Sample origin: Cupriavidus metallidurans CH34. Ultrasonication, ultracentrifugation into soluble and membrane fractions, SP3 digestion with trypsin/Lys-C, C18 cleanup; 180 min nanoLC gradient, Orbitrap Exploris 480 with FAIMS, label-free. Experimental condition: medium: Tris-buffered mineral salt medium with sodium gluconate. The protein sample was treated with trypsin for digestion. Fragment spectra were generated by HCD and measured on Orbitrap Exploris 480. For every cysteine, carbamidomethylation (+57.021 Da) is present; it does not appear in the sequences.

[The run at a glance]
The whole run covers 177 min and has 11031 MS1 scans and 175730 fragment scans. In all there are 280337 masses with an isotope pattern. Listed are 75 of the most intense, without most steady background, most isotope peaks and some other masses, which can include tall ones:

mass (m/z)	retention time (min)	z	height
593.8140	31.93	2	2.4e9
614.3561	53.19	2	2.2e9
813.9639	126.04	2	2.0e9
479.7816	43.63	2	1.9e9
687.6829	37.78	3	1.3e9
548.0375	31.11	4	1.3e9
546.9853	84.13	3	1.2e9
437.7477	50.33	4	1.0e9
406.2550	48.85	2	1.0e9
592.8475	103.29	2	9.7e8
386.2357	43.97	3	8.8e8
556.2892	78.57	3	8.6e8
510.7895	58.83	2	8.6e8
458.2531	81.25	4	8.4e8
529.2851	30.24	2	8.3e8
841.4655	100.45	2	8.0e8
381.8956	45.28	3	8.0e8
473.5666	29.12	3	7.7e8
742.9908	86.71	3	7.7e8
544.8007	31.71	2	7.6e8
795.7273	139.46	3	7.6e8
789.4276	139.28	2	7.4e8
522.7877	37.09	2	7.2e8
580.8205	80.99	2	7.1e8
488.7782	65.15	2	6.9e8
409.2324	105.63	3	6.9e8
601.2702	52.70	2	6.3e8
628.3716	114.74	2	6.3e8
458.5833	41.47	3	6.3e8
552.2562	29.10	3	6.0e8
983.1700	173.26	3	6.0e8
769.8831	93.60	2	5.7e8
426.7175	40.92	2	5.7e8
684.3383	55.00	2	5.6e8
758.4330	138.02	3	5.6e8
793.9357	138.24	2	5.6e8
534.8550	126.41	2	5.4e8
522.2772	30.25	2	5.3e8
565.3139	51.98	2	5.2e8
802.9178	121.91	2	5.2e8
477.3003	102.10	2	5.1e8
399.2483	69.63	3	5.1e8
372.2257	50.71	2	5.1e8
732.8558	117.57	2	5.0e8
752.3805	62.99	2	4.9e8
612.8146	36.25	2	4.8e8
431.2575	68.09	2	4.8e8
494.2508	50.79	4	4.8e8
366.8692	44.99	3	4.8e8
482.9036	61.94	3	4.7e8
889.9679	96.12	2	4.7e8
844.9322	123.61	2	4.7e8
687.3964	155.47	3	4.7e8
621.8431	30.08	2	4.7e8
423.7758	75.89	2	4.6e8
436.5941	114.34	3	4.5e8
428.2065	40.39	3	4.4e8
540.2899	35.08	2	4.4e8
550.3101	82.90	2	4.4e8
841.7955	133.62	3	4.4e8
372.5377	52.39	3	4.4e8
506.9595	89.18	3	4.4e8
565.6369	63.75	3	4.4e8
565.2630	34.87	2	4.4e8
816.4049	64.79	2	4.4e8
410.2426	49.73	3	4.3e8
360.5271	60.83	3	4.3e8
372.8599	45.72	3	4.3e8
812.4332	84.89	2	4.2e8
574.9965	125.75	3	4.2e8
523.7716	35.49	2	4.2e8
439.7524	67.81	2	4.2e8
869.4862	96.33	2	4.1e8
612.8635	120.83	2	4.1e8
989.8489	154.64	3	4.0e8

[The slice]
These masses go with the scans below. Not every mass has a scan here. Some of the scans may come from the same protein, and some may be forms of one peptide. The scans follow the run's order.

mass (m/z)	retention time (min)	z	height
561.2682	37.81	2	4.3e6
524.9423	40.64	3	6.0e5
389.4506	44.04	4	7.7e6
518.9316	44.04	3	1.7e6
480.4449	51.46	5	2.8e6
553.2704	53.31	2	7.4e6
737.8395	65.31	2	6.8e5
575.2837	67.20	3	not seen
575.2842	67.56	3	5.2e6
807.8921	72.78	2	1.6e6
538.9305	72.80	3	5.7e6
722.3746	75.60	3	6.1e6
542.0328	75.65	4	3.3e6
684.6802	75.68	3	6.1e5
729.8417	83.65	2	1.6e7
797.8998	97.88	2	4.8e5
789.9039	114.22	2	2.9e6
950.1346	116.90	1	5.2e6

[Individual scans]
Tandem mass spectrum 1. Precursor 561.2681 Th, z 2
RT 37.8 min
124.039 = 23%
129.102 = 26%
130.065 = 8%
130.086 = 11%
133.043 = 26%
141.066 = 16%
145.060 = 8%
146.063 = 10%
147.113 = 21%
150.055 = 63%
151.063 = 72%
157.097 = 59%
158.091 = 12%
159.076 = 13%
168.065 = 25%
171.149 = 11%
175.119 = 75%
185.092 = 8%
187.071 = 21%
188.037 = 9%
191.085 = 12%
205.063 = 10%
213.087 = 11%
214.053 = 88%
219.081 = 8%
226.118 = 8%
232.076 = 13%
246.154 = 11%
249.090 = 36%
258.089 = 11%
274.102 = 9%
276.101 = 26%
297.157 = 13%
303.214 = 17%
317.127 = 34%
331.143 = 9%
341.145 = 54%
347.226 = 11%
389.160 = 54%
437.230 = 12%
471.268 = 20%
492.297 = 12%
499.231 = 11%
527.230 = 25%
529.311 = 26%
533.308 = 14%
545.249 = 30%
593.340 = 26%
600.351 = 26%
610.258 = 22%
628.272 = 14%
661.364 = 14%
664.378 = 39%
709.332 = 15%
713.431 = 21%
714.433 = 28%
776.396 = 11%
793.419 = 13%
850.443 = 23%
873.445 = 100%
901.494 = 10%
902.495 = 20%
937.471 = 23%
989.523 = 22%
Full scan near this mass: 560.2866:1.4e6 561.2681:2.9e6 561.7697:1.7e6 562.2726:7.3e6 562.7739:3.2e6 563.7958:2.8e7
Fragment matches:
| m/z | ion |
|---|---|
| 147.113 | y1+ |
| 347.226 | y3+ |
| 533.308 | y4+ |
| 661.364 | y5+ |
| 776.396 | y6+ |
| 873.445 | y7+ |
| 437.230 | y7++ |
| 249.090 | b2+ |
| 129.102 | y1-H2O+ |
| 130.086 | y1-NH3+ |
| 185.092 | b2-CH4SO+ |
Candidates:
1. TM[+15.9949]PDQWTVK (0.99)
Source protein: Methionine aminopeptidase (map, Q1LNF9)

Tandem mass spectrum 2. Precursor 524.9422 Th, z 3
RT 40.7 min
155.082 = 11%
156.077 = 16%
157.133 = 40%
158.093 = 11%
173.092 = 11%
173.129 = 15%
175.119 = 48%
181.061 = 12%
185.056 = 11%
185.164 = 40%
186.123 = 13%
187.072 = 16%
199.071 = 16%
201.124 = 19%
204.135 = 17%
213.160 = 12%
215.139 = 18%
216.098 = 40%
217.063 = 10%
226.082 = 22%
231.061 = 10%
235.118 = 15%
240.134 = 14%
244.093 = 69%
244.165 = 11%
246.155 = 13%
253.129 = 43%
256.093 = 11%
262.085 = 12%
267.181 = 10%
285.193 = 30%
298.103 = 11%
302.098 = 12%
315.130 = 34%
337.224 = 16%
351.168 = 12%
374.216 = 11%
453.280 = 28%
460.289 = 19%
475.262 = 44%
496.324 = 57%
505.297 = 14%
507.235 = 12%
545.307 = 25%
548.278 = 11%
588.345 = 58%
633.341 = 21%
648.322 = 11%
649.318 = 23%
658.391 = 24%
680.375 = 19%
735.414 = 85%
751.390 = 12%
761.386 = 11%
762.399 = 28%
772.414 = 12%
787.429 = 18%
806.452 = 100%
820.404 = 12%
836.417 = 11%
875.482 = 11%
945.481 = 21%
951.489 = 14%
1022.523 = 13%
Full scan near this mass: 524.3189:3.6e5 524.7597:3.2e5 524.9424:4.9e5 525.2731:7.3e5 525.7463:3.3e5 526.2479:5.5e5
Fragment matches:
| m/z | ion |
|---|---|
| 175.119 | y1+ |
| 460.289 | y4+ |
| 680.375 | y6+ |
| 951.489 | y9+ |
| 1022.523 | y10+ |
| 751.390 | y14++ |
| 158.093 | y1-NH3+ |
| 157.133 | a2+ |
| 285.193 | a3+ |
Candidates:
1. AIQTHAEAAGYSVVR (0.75)
2. none of these (0.25)
Source protein: Methionine aminopeptidase (map, Q1LNF9), if the peptide is right

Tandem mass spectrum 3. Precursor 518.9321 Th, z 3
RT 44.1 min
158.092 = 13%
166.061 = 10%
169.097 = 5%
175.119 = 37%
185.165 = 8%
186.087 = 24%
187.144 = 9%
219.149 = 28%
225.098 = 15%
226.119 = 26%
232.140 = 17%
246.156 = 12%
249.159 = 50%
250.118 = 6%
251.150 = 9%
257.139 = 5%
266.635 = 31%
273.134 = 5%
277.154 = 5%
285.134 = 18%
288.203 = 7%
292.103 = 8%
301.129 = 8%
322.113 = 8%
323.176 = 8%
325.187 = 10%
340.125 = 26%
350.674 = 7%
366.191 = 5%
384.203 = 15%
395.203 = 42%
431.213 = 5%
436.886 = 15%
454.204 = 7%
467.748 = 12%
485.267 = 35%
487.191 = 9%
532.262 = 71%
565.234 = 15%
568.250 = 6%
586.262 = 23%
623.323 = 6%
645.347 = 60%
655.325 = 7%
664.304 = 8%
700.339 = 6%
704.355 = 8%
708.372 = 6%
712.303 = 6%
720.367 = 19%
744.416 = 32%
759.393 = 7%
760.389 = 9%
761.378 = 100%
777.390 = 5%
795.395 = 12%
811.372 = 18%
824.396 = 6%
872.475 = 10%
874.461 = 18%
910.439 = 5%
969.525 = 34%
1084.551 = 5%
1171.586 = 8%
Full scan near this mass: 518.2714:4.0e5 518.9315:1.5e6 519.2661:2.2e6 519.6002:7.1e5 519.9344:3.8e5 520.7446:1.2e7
Fragment matches:
| m/z | ion |
|---|---|
| 175.119 | y1+ |
| 232.140 | y2+ |
| 395.203 | y3+ |
| 532.262 | y4+ |
| 266.635 | y4++ |
| 645.347 | y5+ |
| 323.176 | y5++ |
| 744.416 | y6+ |
| 872.475 | y7+ |
| 969.525 | y8+ |
| 485.267 | y8++ |
| 1084.551 | y9+ |
| 1171.586 | y10+ |
| 436.886 | y11+++ |
| 384.203 | b3+ |
| 586.262 | b5+ |
| 811.372 | b7+ |
| 910.439 | b8+ |
| 158.092 | y1-NH3+ |
| 366.191 | b3-H2O+ |
| 568.250 | b5-H2O+ |
| 219.149 | a2+ |
| 225.098 | internal HS |
| 226.119 | internal PQ |
| 251.150 | internal LH |
| 257.139 | internal FH-CO |
| 273.134 | internal HY-CO |
| 285.134 | internal FH |
| 301.129 | internal HY |
| 322.113 | internal HSD-H2O |
| 325.187 | internal PQV |
| 340.125 | internal HSD |
| 487.191 | internal FHSD |
Candidates:
1. VFHSDPQVLHYGR (0.99)
Source protein: Methionine aminopeptidase (map, Q1LNF9)

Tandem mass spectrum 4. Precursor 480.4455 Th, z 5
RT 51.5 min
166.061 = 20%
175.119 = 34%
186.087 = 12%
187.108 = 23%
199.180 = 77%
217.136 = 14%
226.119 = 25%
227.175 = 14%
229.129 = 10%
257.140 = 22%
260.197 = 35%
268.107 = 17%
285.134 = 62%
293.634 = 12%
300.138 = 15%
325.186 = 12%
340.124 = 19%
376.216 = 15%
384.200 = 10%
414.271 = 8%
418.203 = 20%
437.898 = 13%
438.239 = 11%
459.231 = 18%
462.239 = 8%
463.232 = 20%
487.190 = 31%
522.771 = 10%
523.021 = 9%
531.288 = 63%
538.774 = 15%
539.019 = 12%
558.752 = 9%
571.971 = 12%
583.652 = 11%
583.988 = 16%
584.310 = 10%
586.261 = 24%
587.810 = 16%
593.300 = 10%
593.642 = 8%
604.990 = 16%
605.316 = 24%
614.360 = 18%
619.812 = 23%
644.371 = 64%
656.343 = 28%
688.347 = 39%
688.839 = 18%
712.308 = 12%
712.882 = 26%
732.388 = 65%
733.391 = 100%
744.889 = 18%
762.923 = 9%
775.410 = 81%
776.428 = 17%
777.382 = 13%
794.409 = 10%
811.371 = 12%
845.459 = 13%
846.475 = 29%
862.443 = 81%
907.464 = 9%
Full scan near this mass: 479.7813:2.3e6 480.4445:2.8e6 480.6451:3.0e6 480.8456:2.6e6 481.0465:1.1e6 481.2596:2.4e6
Compared with scan 3, this peptide measures about 843.42 Da heavier. Recurring here: scan 3's b3+, b5+ and b7+. Moved by the same mass, divided by the ion's charge: scan 3's y4++ to 688.347 (y12++ here), y5++ to 744.889 (y13++ here).
Fragment matches:
| m/z | ion |
|---|---|
| 260.197 | y2+ |
| 593.300 | y5+ |
| 862.443 | y8+ |
| 619.812 | y11++ |
| 688.347 | y12++ |
| 459.231 | y12+++ |
| 744.889 | y13++ |
| 794.409 | y14++ |
| 604.990 | y16+++ |
| 384.200 | b3+ |
| 586.261 | b5+ |
| 293.634 | b5++ |
| 811.371 | b7+ |
| 587.810 | y11-CH4SO++ |
| 656.343 | y12-CH4SO++ |
| 712.882 | y13-CH4SO++ |
| 325.186 | internal PQV |
| 340.124 | internal HSD |
| 487.190 | internal FHSD |
Candidates:
1. VFHSDPQVLHYGRPATGM[+15.9949]EIK (0.90)
Source protein: Methionine aminopeptidase (map, Q1LNF9)
Probable second peptide in the scan: VSMLLNER, 2+, precursor 481.26. Ions: y1+ 175.119, b2+ 187.108, y3+ 418.203, y4+ 531.288, y5+ 644.371, y6+ 775.410

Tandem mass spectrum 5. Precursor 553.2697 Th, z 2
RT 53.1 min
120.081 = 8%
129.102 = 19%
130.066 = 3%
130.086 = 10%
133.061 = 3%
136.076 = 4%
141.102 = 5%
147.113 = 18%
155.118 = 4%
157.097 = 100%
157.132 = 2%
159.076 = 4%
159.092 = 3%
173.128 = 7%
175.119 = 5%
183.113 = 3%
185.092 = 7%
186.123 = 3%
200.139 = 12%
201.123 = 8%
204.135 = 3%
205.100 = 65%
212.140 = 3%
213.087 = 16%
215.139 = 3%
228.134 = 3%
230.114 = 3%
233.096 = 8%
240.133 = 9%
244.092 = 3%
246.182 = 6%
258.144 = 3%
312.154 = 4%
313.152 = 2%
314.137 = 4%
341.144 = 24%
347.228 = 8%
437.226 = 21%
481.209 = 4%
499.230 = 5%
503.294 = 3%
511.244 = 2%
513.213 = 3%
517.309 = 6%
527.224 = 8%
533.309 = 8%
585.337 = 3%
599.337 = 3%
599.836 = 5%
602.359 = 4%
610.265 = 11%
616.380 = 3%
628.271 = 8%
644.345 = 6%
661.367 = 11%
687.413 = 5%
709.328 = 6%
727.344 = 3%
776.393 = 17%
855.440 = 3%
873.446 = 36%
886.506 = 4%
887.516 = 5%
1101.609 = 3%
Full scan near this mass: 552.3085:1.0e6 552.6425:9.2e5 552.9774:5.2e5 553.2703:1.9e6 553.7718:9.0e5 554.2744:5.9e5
Relative to scan 1, this peptide measures about 16.00 Da lighter. Shared peaks include that scan's y1+, y3+, y4+, y5+, y6+, y7+ and y7++. Shifted by that mass: that scan's b2+ to 233.096.
Fragment matches:
| m/z | ion |
|---|---|
| 147.113 | y1+ |
| 246.182 | y2+ |
| 347.228 | y3+ |
| 533.309 | y4+ |
| 661.367 | y5+ |
| 776.393 | y6+ |
| 873.446 | y7+ |
| 437.226 | y7++ |
| 233.096 | b2+ |
| 129.102 | y1-H2O+ |
| 130.086 | y1-NH3+ |
| 644.345 | y5-NH3+ |
| 855.440 | y7-H2O+ |
| 205.100 | a2+ |
| 341.144 | internal PDQ |
| 527.224 | internal PDQW |
| 628.271 | internal PDQWT |
| 727.344 | internal PDQWTV |
| 159.092 | Imm-W |
Candidates:
1. TMPDQWTVK (0.99)
Source protein: Methionine aminopeptidase (map, Q1LNF9)

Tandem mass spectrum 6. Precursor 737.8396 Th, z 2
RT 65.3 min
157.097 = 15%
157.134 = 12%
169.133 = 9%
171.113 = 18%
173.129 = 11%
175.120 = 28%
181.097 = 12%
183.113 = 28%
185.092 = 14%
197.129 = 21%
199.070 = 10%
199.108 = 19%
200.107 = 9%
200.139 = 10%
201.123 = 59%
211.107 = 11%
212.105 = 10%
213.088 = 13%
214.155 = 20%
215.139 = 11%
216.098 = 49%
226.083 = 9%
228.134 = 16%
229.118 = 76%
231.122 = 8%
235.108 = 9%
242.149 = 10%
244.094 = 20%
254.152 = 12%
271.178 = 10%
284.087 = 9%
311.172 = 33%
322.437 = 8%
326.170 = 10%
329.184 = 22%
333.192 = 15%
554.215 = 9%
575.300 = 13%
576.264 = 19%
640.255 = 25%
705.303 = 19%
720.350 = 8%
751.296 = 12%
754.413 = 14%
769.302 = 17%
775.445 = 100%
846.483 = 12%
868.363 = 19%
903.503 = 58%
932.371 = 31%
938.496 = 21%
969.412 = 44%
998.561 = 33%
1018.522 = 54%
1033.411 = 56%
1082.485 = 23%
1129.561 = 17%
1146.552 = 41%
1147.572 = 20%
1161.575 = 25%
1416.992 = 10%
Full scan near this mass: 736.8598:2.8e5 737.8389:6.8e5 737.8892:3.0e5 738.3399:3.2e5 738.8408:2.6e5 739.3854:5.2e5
Fragment matches:
| m/z | ion |
|---|---|
| 333.192 | y2+ |
| 640.255 | y4+ |
| 769.302 | y5+ |
| 932.371 | y6+ |
| 1033.411 | y7+ |
| 201.123 | b2+ |
| 329.184 | b3+ |
| 576.264 | y4-CH4SO+ |
| 705.303 | y5-CH4SO+ |
| 751.296 | y5-H2O+ |
| 868.363 | y6-CH4SO+ |
| 969.412 | y7-CH4SO+ |
| 183.113 | b2-H2O+ |
| 311.172 | b3-H2O+ |
| 173.129 | a2+ |
Candidates:
1. LSQITYECM[+15.9949]WK (0.99)
Source protein: Methionine aminopeptidase (map, Q1LNF9)

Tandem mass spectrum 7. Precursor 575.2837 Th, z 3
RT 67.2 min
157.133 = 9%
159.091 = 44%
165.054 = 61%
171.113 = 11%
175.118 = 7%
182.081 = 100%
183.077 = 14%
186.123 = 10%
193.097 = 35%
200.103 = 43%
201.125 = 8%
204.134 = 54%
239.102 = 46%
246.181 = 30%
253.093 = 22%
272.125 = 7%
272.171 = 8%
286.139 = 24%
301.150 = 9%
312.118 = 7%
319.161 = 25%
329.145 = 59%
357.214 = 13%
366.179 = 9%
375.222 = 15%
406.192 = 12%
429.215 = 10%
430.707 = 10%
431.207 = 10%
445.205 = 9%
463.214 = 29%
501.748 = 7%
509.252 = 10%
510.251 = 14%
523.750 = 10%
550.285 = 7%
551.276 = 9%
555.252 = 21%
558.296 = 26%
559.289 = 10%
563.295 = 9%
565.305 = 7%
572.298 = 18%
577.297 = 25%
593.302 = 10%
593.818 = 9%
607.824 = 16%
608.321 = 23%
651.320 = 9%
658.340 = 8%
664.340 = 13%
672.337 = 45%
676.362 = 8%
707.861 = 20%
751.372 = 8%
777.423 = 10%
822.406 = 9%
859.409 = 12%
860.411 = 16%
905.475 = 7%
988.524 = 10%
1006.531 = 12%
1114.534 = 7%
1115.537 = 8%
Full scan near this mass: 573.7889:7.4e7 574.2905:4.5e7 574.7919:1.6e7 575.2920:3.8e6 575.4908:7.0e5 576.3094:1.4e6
Fragment matches:
| m/z | ion |
|---|---|
| 182.081 | y1+ |
| 239.102 | y2+ |
| 171.113 | b2+ |
| 286.139 | b3+ |
| 593.302 | b6+ |
| 664.340 | b7+ |
| 777.423 | b8+ |
| 905.475 | b9+ |
| 1006.531 | b10+ |
| 572.298 | b11++ |
| 672.337 | b13++ |
| 707.861 | b14++ |
| 988.524 | b10-H2O+ |
| 563.295 | b11-H2O++ |
| 565.305 | a6+ |
| 200.103 | internal AAG |
| 272.125 | internal AEA |
| 329.145 | internal EAAG |
Candidates:
1. LGDIGHAIQTHAEAAGY (0.99)
Source protein: Methionine aminopeptidase (map, Q1LNF9)

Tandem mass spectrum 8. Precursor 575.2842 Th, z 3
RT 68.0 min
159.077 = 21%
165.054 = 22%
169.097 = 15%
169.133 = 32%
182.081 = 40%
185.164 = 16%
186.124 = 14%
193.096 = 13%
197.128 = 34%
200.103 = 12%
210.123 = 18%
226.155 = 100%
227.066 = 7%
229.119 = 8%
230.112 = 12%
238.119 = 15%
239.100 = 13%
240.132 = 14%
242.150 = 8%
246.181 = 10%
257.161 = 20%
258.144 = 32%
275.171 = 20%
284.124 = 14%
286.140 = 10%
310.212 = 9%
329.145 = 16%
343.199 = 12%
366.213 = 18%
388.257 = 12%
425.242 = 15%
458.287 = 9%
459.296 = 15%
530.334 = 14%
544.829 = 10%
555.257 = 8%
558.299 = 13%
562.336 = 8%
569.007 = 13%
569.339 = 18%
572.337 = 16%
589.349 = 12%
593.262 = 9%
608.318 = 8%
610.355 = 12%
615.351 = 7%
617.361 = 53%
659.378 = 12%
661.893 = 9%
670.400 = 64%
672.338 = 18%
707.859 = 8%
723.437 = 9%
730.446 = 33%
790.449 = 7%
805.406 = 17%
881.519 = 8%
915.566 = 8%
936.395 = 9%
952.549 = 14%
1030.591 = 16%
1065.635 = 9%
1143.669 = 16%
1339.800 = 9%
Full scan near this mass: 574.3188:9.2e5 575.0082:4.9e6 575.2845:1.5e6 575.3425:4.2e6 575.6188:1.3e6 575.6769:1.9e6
The same precursor as scan 7. Recurring here: scan 7's b3+, b13++, b14++, y1+ and y2+.
Fragment matches:
| m/z | ion |
|---|---|
| 182.081 | y1+ |
| 239.100 | y2+ |
| 286.140 | b3+ |
| 672.338 | b13++ |
| 707.859 | b14++ |
| 258.144 | a3+ |
Candidates:
1. LGDIGHAIQTHAEAAGY (0.55)
2. none of these (0.45)
Source protein: Methionine aminopeptidase (map, Q1LNF9), if the peptide is right

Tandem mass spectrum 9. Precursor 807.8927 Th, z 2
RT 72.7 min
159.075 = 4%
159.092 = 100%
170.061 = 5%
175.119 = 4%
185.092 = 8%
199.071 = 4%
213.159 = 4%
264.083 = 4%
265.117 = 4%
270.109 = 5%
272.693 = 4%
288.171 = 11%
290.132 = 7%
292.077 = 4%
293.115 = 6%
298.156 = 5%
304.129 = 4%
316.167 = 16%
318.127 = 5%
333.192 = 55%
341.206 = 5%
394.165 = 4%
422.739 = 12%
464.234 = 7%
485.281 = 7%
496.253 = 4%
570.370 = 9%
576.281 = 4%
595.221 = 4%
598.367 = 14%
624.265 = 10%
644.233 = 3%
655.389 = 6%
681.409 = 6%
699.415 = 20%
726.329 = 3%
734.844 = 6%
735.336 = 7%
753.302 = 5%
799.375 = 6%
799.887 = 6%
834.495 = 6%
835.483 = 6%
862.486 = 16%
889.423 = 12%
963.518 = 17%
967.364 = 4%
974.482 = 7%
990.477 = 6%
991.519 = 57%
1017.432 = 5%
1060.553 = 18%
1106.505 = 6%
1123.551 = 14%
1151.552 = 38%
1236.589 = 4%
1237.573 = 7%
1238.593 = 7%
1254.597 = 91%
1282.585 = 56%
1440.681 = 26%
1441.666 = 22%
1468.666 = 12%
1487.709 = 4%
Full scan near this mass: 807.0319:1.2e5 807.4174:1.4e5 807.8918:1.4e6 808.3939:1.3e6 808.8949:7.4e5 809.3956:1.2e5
Fragment matches:
| m/z | ion |
|---|---|
| 333.192 | y2+ |
| 464.234 | y3+ |
| 624.265 | y4+ |
| 753.302 | y5+ |
| 1017.432 | y7+ |
| 485.281 | b4+ |
| 598.367 | b5+ |
| 699.415 | b6+ |
| 862.486 | b7+ |
| 991.519 | b8+ |
| 1151.552 | b9+ |
| 576.281 | b9++ |
| 1282.585 | b10+ |
| 1468.666 | b11+ |
| 734.844 | b11++ |
| 316.167 | y2-NH3+ |
| 1440.681 | y11-H2O+ |
| 1441.666 | y11-NH3+ |
| 681.409 | b6-H2O+ |
| 341.206 | b6-H2O++ |
| 422.739 | b7-H2O++ |
| 974.482 | b8-NH3+ |
| 726.329 | b11-NH3++ |
| 570.370 | a5+ |
| 1123.551 | a9+ |
| 1254.597 | a10+ |
| 799.375 | precursor-NH3++ |
| 264.083 | internal CM-CO |
| 265.117 | internal TY |
| 290.132 | internal MW-CO |
| 292.077 | internal CM |
| 293.115 | internal YE |
| 318.127 | internal MW |
| 159.092 | Imm-W |
Candidates:
1. RLSQITYECMWK (0.99)
Source protein: Methionine aminopeptidase (map, Q1LNF9)

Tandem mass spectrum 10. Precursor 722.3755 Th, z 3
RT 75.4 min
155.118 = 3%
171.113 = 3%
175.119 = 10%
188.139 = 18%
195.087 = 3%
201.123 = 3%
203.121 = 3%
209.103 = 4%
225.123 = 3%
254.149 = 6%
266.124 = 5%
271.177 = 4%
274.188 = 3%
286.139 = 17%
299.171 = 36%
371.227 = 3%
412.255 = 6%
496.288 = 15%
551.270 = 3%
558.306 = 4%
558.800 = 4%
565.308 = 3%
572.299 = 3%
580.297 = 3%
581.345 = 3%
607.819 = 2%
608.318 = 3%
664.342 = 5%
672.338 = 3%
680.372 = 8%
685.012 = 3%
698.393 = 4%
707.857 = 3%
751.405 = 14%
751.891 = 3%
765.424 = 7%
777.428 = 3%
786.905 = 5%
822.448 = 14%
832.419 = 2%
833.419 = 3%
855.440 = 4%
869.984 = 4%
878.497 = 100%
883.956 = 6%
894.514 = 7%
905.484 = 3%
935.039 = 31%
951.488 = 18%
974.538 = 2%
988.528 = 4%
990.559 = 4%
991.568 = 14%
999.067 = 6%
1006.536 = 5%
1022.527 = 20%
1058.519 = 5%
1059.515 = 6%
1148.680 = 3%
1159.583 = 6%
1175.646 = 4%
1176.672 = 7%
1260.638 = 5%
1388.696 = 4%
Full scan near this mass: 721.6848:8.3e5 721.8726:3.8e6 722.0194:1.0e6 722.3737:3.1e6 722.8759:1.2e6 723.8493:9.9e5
Compared with scan 7, the neutral mass is about 441.28 Da heavier. Recurring here: that scan's b3+, b7+, b8+, b9+, b10+, b11++, b13++ and b14++. Moved by the same mass: that scan's y2+ to 680.372 (y6+ here).
Fragment matches:
| m/z | ion |
|---|---|
| 175.119 | y1+ |
| 274.188 | y2+ |
| 680.372 | y6+ |
| 751.405 | y7+ |
| 822.448 | y8+ |
| 951.488 | y9+ |
| 1022.527 | y10+ |
| 1159.583 | y11+ |
| 580.297 | y11++ |
| 1260.638 | y12+ |
| 1388.696 | y13+ |
| 786.905 | y15++ |
| 855.440 | y16++ |
| 883.956 | y17++ |
| 171.113 | b2+ |
| 286.139 | b3+ |
| 664.342 | b7+ |
| 777.428 | b8+ |
| 905.484 | b9+ |
| 1006.536 | b10+ |
| 572.299 | b11++ |
| 607.819 | b12++ |
| 672.338 | b13++ |
| 707.857 | b14++ |
| 988.528 | b10-H2O+ |
| 266.124 | internal GHA |
| 608.318 | b12++ 13C |
Candidates:
1. LGDIGHAIQTHAEAAGYSVVR (0.99)
Source protein: Methionine aminopeptidase (map, Q1LNF9)

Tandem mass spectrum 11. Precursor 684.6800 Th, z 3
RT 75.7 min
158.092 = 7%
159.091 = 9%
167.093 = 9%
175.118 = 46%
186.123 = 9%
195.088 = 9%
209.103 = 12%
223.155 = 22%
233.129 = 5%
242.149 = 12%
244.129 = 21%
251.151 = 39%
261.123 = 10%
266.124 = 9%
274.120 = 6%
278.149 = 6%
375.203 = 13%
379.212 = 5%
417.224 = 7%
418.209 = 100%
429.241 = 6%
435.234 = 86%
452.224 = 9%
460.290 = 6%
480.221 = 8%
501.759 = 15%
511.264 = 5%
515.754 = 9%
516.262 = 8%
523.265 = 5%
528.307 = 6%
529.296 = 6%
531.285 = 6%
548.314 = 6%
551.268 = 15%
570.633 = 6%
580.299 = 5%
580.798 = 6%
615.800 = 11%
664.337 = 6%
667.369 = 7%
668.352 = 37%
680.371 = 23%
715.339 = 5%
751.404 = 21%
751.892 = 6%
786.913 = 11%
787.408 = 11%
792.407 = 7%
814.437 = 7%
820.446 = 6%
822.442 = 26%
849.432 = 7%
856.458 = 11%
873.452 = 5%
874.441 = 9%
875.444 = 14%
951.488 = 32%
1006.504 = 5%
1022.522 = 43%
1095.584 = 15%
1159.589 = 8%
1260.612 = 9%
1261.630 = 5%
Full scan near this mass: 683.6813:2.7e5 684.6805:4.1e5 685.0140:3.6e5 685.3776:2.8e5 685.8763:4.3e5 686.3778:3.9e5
Compared with scan 10, this peptide measures about 113.09 Da lighter. Recurring here: that scan's y7+, y8+, y9+, y10+, y11+, y11++, y12+ and y15++. Moved by the same mass, divided by the ion's charge: that scan's b7+ to 551.268 (b6+ here), b8+ to 664.337 (b7+ here), b9+ to 792.407 (b8+ here), b11++ to 515.754 (b10++ here), b13++ to 615.800 (b12++ here).
Fragment matches:
| m/z | ion |
|---|---|
| 175.118 | y1+ |
| 460.290 | y4+ |
| 680.371 | y6+ |
| 751.404 | y7+ |
| 822.442 | y8+ |
| 951.488 | y9+ |
| 1022.522 | y10+ |
| 1159.589 | y11+ |
| 580.299 | y11++ |
| 1260.612 | y12+ |
| 786.913 | y15++ |
| 480.221 | b5+ |
| 551.268 | b6+ |
| 664.337 | b7+ |
| 792.407 | b8+ |
| 515.754 | b10++ |
| 615.800 | b12++ |
| 715.339 | b15++ |
| 158.092 | y1-NH3+ |
| 875.444 | b9-H2O+ |
| 452.224 | a5+ |
| 523.265 | a6+ |
| 266.124 | internal GHA |
| 580.798 | y11++ 13C |
| 787.408 | y15++ 13C |
Candidates:
1. GDIGHAIQTHAEAAGYSVVR (0.99)
Source protein: Methionine aminopeptidase (map, Q1LNF9)

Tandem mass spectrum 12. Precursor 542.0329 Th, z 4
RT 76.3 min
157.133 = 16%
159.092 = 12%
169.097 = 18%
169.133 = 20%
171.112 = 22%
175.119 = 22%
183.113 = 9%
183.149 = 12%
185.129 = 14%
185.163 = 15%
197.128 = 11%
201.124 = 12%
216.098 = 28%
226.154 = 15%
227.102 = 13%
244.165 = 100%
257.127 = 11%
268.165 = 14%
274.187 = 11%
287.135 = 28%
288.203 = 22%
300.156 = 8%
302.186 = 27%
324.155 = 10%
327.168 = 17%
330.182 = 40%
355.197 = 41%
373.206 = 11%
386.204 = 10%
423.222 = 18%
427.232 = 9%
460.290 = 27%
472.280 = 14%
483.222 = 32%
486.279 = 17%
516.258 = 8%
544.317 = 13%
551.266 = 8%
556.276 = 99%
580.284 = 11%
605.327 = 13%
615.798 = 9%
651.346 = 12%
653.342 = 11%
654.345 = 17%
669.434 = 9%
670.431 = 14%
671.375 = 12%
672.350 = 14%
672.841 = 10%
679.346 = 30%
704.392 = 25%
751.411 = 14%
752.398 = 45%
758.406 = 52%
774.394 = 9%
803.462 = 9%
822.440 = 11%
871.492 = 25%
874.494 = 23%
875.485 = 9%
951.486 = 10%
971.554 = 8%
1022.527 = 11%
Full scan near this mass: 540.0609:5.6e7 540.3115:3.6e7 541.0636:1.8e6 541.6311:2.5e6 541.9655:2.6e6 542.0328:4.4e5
Same neutral mass as scan 10, in a different charge state. The peaks in common include that scan's b2+, b13++, y1+, y2+, y7+, y8+, y9+ and y10+.
Fragment matches:
| m/z | ion |
|---|---|
| 175.119 | y1+ |
| 274.187 | y2+ |
| 460.290 | y4+ |
| 751.411 | y7+ |
| 822.440 | y8+ |
| 951.486 | y9+ |
| 1022.527 | y10+ |
| 171.112 | b2+ |
| 672.350 | b13++ |
Candidates:
1. LGDIGHAIQTHAEAAGYSVVR (0.90)
Source protein: Methionine aminopeptidase (map, Q1LNF9)
Probable second peptide in the scan: LPAVVTTDLR, 2+, precursor 542.82. Ions: y2+ 288.203, y5+ 605.327, y6+ 704.392, y7+ 803.462, y8+ 874.494, y9+ 971.554

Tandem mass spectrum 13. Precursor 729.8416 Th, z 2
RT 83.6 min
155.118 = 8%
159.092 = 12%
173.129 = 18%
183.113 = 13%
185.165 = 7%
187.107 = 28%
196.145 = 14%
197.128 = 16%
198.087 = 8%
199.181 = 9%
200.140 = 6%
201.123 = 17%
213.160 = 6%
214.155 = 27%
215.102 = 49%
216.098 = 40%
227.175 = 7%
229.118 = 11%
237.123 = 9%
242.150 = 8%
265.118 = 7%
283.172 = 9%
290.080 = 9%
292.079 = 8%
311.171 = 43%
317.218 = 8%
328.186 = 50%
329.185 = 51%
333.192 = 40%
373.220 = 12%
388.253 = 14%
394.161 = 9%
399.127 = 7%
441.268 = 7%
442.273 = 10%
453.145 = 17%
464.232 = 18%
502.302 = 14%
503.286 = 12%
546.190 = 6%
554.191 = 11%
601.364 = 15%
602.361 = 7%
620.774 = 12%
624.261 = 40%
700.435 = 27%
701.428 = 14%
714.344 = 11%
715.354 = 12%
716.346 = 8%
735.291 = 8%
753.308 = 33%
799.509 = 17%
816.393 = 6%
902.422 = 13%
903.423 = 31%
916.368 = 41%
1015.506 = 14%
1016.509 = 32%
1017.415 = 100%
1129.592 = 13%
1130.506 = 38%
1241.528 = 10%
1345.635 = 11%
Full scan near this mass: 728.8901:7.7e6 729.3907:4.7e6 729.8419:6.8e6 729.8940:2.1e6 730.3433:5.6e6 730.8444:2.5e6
Relative to scan 6, the neutral mass is about 16.00 Da lighter. Shared peaks include that scan's b2+, b3+ and y2+. Moved by the same mass: scan 6's y4+ to 624.261, y5+ to 753.308, y6+ to 916.368, y7+ to 1017.415.
Fragment matches:
| m/z | ion |
|---|---|
| 333.192 | y2+ |
| 464.232 | y3+ |
| 624.261 | y4+ |
| 753.308 | y5+ |
| 916.368 | y6+ |
| 1017.415 | y7+ |
| 1130.506 | y8+ |
| 201.123 | b2+ |
| 329.185 | b3+ |
| 735.291 | y5-H2O+ |
| 1241.528 | y9-NH3+ |
| 620.774 | y9-H2O++ |
| 183.113 | b2-H2O+ |
| 311.171 | b3-H2O+ |
| 173.129 | a2+ |
| 198.087 | internal SQ-H2O |
| 214.155 | internal QI-CO |
| 216.098 | internal SQ |
| 237.123 | internal TY-CO |
| 242.150 | internal QI |
| 265.118 | internal TY |
| 290.080 | internal EC |
| 292.079 | internal CM |
| 394.161 | internal TYE |
| 453.145 | internal YEC |
| 554.191 | internal TYEC |
| 159.092 | Imm-W |
Candidates:
1. LSQITYECMWK (0.99)
Source protein: Methionine aminopeptidase (map, Q1LNF9)
Probable second peptide in the scan: DVLIISTPEDTPR, 2+, precursor 728.39. Ions: b2+ 215.102, b3+ 328.186, y3+ 373.220, b4+ 441.268, y6+ 714.344, y8+ 902.422, y9+ 1015.506

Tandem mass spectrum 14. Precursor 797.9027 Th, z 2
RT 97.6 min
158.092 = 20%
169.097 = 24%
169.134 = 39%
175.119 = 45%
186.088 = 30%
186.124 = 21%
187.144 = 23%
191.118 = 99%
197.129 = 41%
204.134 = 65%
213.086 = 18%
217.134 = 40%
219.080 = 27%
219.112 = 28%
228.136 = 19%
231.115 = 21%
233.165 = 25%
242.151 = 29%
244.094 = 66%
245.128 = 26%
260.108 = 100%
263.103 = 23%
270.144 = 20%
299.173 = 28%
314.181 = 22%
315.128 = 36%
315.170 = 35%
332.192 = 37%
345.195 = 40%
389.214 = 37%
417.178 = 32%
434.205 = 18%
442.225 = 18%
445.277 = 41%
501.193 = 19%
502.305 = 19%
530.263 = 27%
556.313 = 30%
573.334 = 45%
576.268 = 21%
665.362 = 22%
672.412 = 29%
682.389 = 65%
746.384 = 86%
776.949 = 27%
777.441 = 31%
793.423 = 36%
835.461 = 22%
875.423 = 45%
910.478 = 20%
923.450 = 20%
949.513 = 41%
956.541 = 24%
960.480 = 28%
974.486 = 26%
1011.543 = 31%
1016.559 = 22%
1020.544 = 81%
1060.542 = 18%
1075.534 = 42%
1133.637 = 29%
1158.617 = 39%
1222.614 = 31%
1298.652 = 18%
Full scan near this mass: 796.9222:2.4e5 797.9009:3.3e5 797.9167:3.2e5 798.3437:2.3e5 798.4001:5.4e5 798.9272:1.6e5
Fragment matches:
| m/z | ion |
|---|---|
| 204.134 | y2+ |
| 389.214 | y4+ |
| 502.305 | y5+ |
| 746.384 | y7+ |
| 875.423 | y8+ |
| 974.486 | y9+ |
| 1075.534 | y10+ |
| 1222.614 | y11+ |
| 260.108 | b3+ |
| 186.124 | y2-H2O+ |
| 682.389 | y7-CH4SO+ |
| 1011.543 | y10-CH4SO+ |
| 1158.617 | y11-CH4SO+ |
| 299.173 | internal INA |
Candidates:
1. AGMIFTVEPM[+15.9949]INAGK (0.99)
Source protein: Methionine aminopeptidase (map, Q1LNF9)

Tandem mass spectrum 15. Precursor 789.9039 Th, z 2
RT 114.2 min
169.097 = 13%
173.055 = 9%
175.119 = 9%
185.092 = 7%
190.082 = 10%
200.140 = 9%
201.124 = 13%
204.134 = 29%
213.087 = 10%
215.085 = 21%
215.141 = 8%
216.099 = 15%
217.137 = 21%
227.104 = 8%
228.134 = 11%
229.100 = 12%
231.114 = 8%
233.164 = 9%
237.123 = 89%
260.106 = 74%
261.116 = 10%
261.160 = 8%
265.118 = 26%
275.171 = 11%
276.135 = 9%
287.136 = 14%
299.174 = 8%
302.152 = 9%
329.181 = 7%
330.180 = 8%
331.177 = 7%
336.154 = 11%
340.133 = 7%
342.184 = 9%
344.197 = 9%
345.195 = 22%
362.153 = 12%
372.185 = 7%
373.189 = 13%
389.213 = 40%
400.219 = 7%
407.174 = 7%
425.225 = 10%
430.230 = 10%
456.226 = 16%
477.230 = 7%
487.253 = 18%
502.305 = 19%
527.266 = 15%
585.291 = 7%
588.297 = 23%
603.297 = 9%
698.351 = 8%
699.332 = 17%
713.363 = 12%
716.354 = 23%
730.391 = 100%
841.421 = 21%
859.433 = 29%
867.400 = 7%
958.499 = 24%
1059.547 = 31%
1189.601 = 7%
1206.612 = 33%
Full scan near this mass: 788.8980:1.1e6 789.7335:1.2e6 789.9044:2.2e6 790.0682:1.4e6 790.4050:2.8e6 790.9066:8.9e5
Against scan 14, the neutral mass is about 16.00 Da lighter. Recurring here: scan 14's b3+, y2+ and y4+. Moved by the same mass: that scan's y7+ to 730.391, y8+ to 859.433, y9+ to 958.499, y10+ to 1059.547, y11+ to 1206.612.
Fragment matches:
| m/z | ion |
|---|---|
| 204.134 | y2+ |
| 275.171 | y3+ |
| 389.213 | y4+ |
| 730.391 | y7+ |
| 859.433 | y8+ |
| 958.499 | y9+ |
| 1059.547 | y10+ |
| 1206.612 | y11+ |
| 260.106 | b3+ |
| 373.189 | b4+ |
| 372.185 | y4-NH3+ |
| 713.363 | y7-NH3+ |
| 841.421 | y8-H2O+ |
| 603.297 | b6-H2O+ |
| 345.195 | a4+ |
| 200.140 | internal IN-CO |
| 201.124 | internal TV |
| 227.104 | internal EP |
| 228.134 | internal IN |
| 229.100 | internal PM |
| 233.164 | internal IF-CO |
| 261.160 | internal IF |
| 302.152 | internal GMI |
| 342.184 | internal PMI |
| 456.226 | internal PMIN |
| 477.230 | internal FTVE |
| 527.266 | internal PMINA |
Candidates:
1. AGMIFTVEPMINAGK (0.99)
Source protein: Methionine aminopeptidase (map, Q1LNF9)

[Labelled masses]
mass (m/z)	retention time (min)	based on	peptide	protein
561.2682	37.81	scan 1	TM[+15.9949]PDQWTVK	map
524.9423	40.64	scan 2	AIQTHAEAAGYSVVR (uncertain)	map, if the peptide is right
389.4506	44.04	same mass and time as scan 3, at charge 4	VFHSDPQVLHYGR	map
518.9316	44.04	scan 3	VFHSDPQVLHYGR	map
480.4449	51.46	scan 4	VFHSDPQVLHYGRPATGM[+15.9949]EIK	map
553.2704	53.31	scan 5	TMPDQWTVK	map
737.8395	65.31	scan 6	LSQITYECM[+15.9949]WK	map
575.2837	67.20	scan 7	LGDIGHAIQTHAEAAGY	map
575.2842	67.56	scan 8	LGDIGHAIQTHAEAAGY (uncertain)	map, if the peptide is right
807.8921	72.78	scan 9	RLSQITYECMWK	map
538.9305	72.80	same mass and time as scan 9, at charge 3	RLSQITYECMWK	map
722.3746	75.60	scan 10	LGDIGHAIQTHAEAAGYSVVR	map
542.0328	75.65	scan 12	LGDIGHAIQTHAEAAGYSVVR	map
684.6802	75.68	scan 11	GDIGHAIQTHAEAAGYSVVR	map
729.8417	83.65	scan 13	LSQITYECMWK	map
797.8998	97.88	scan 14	AGMIFTVEPM[+15.9949]INAGK	map
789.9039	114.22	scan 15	AGMIFTVEPMINAGK	map
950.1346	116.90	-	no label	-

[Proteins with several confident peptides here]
- Scans 1, 3, 4, 5, 6, 7, 9, 10, 11, 12, 13, 14 and 15: 9 peptides of Methionine aminopeptidase (map, Q1LNF9). These scans cover residues 129-140, 151-171, 181-216 and 221-229 of its 272 residues. Scans 2 and 8 may belong here too.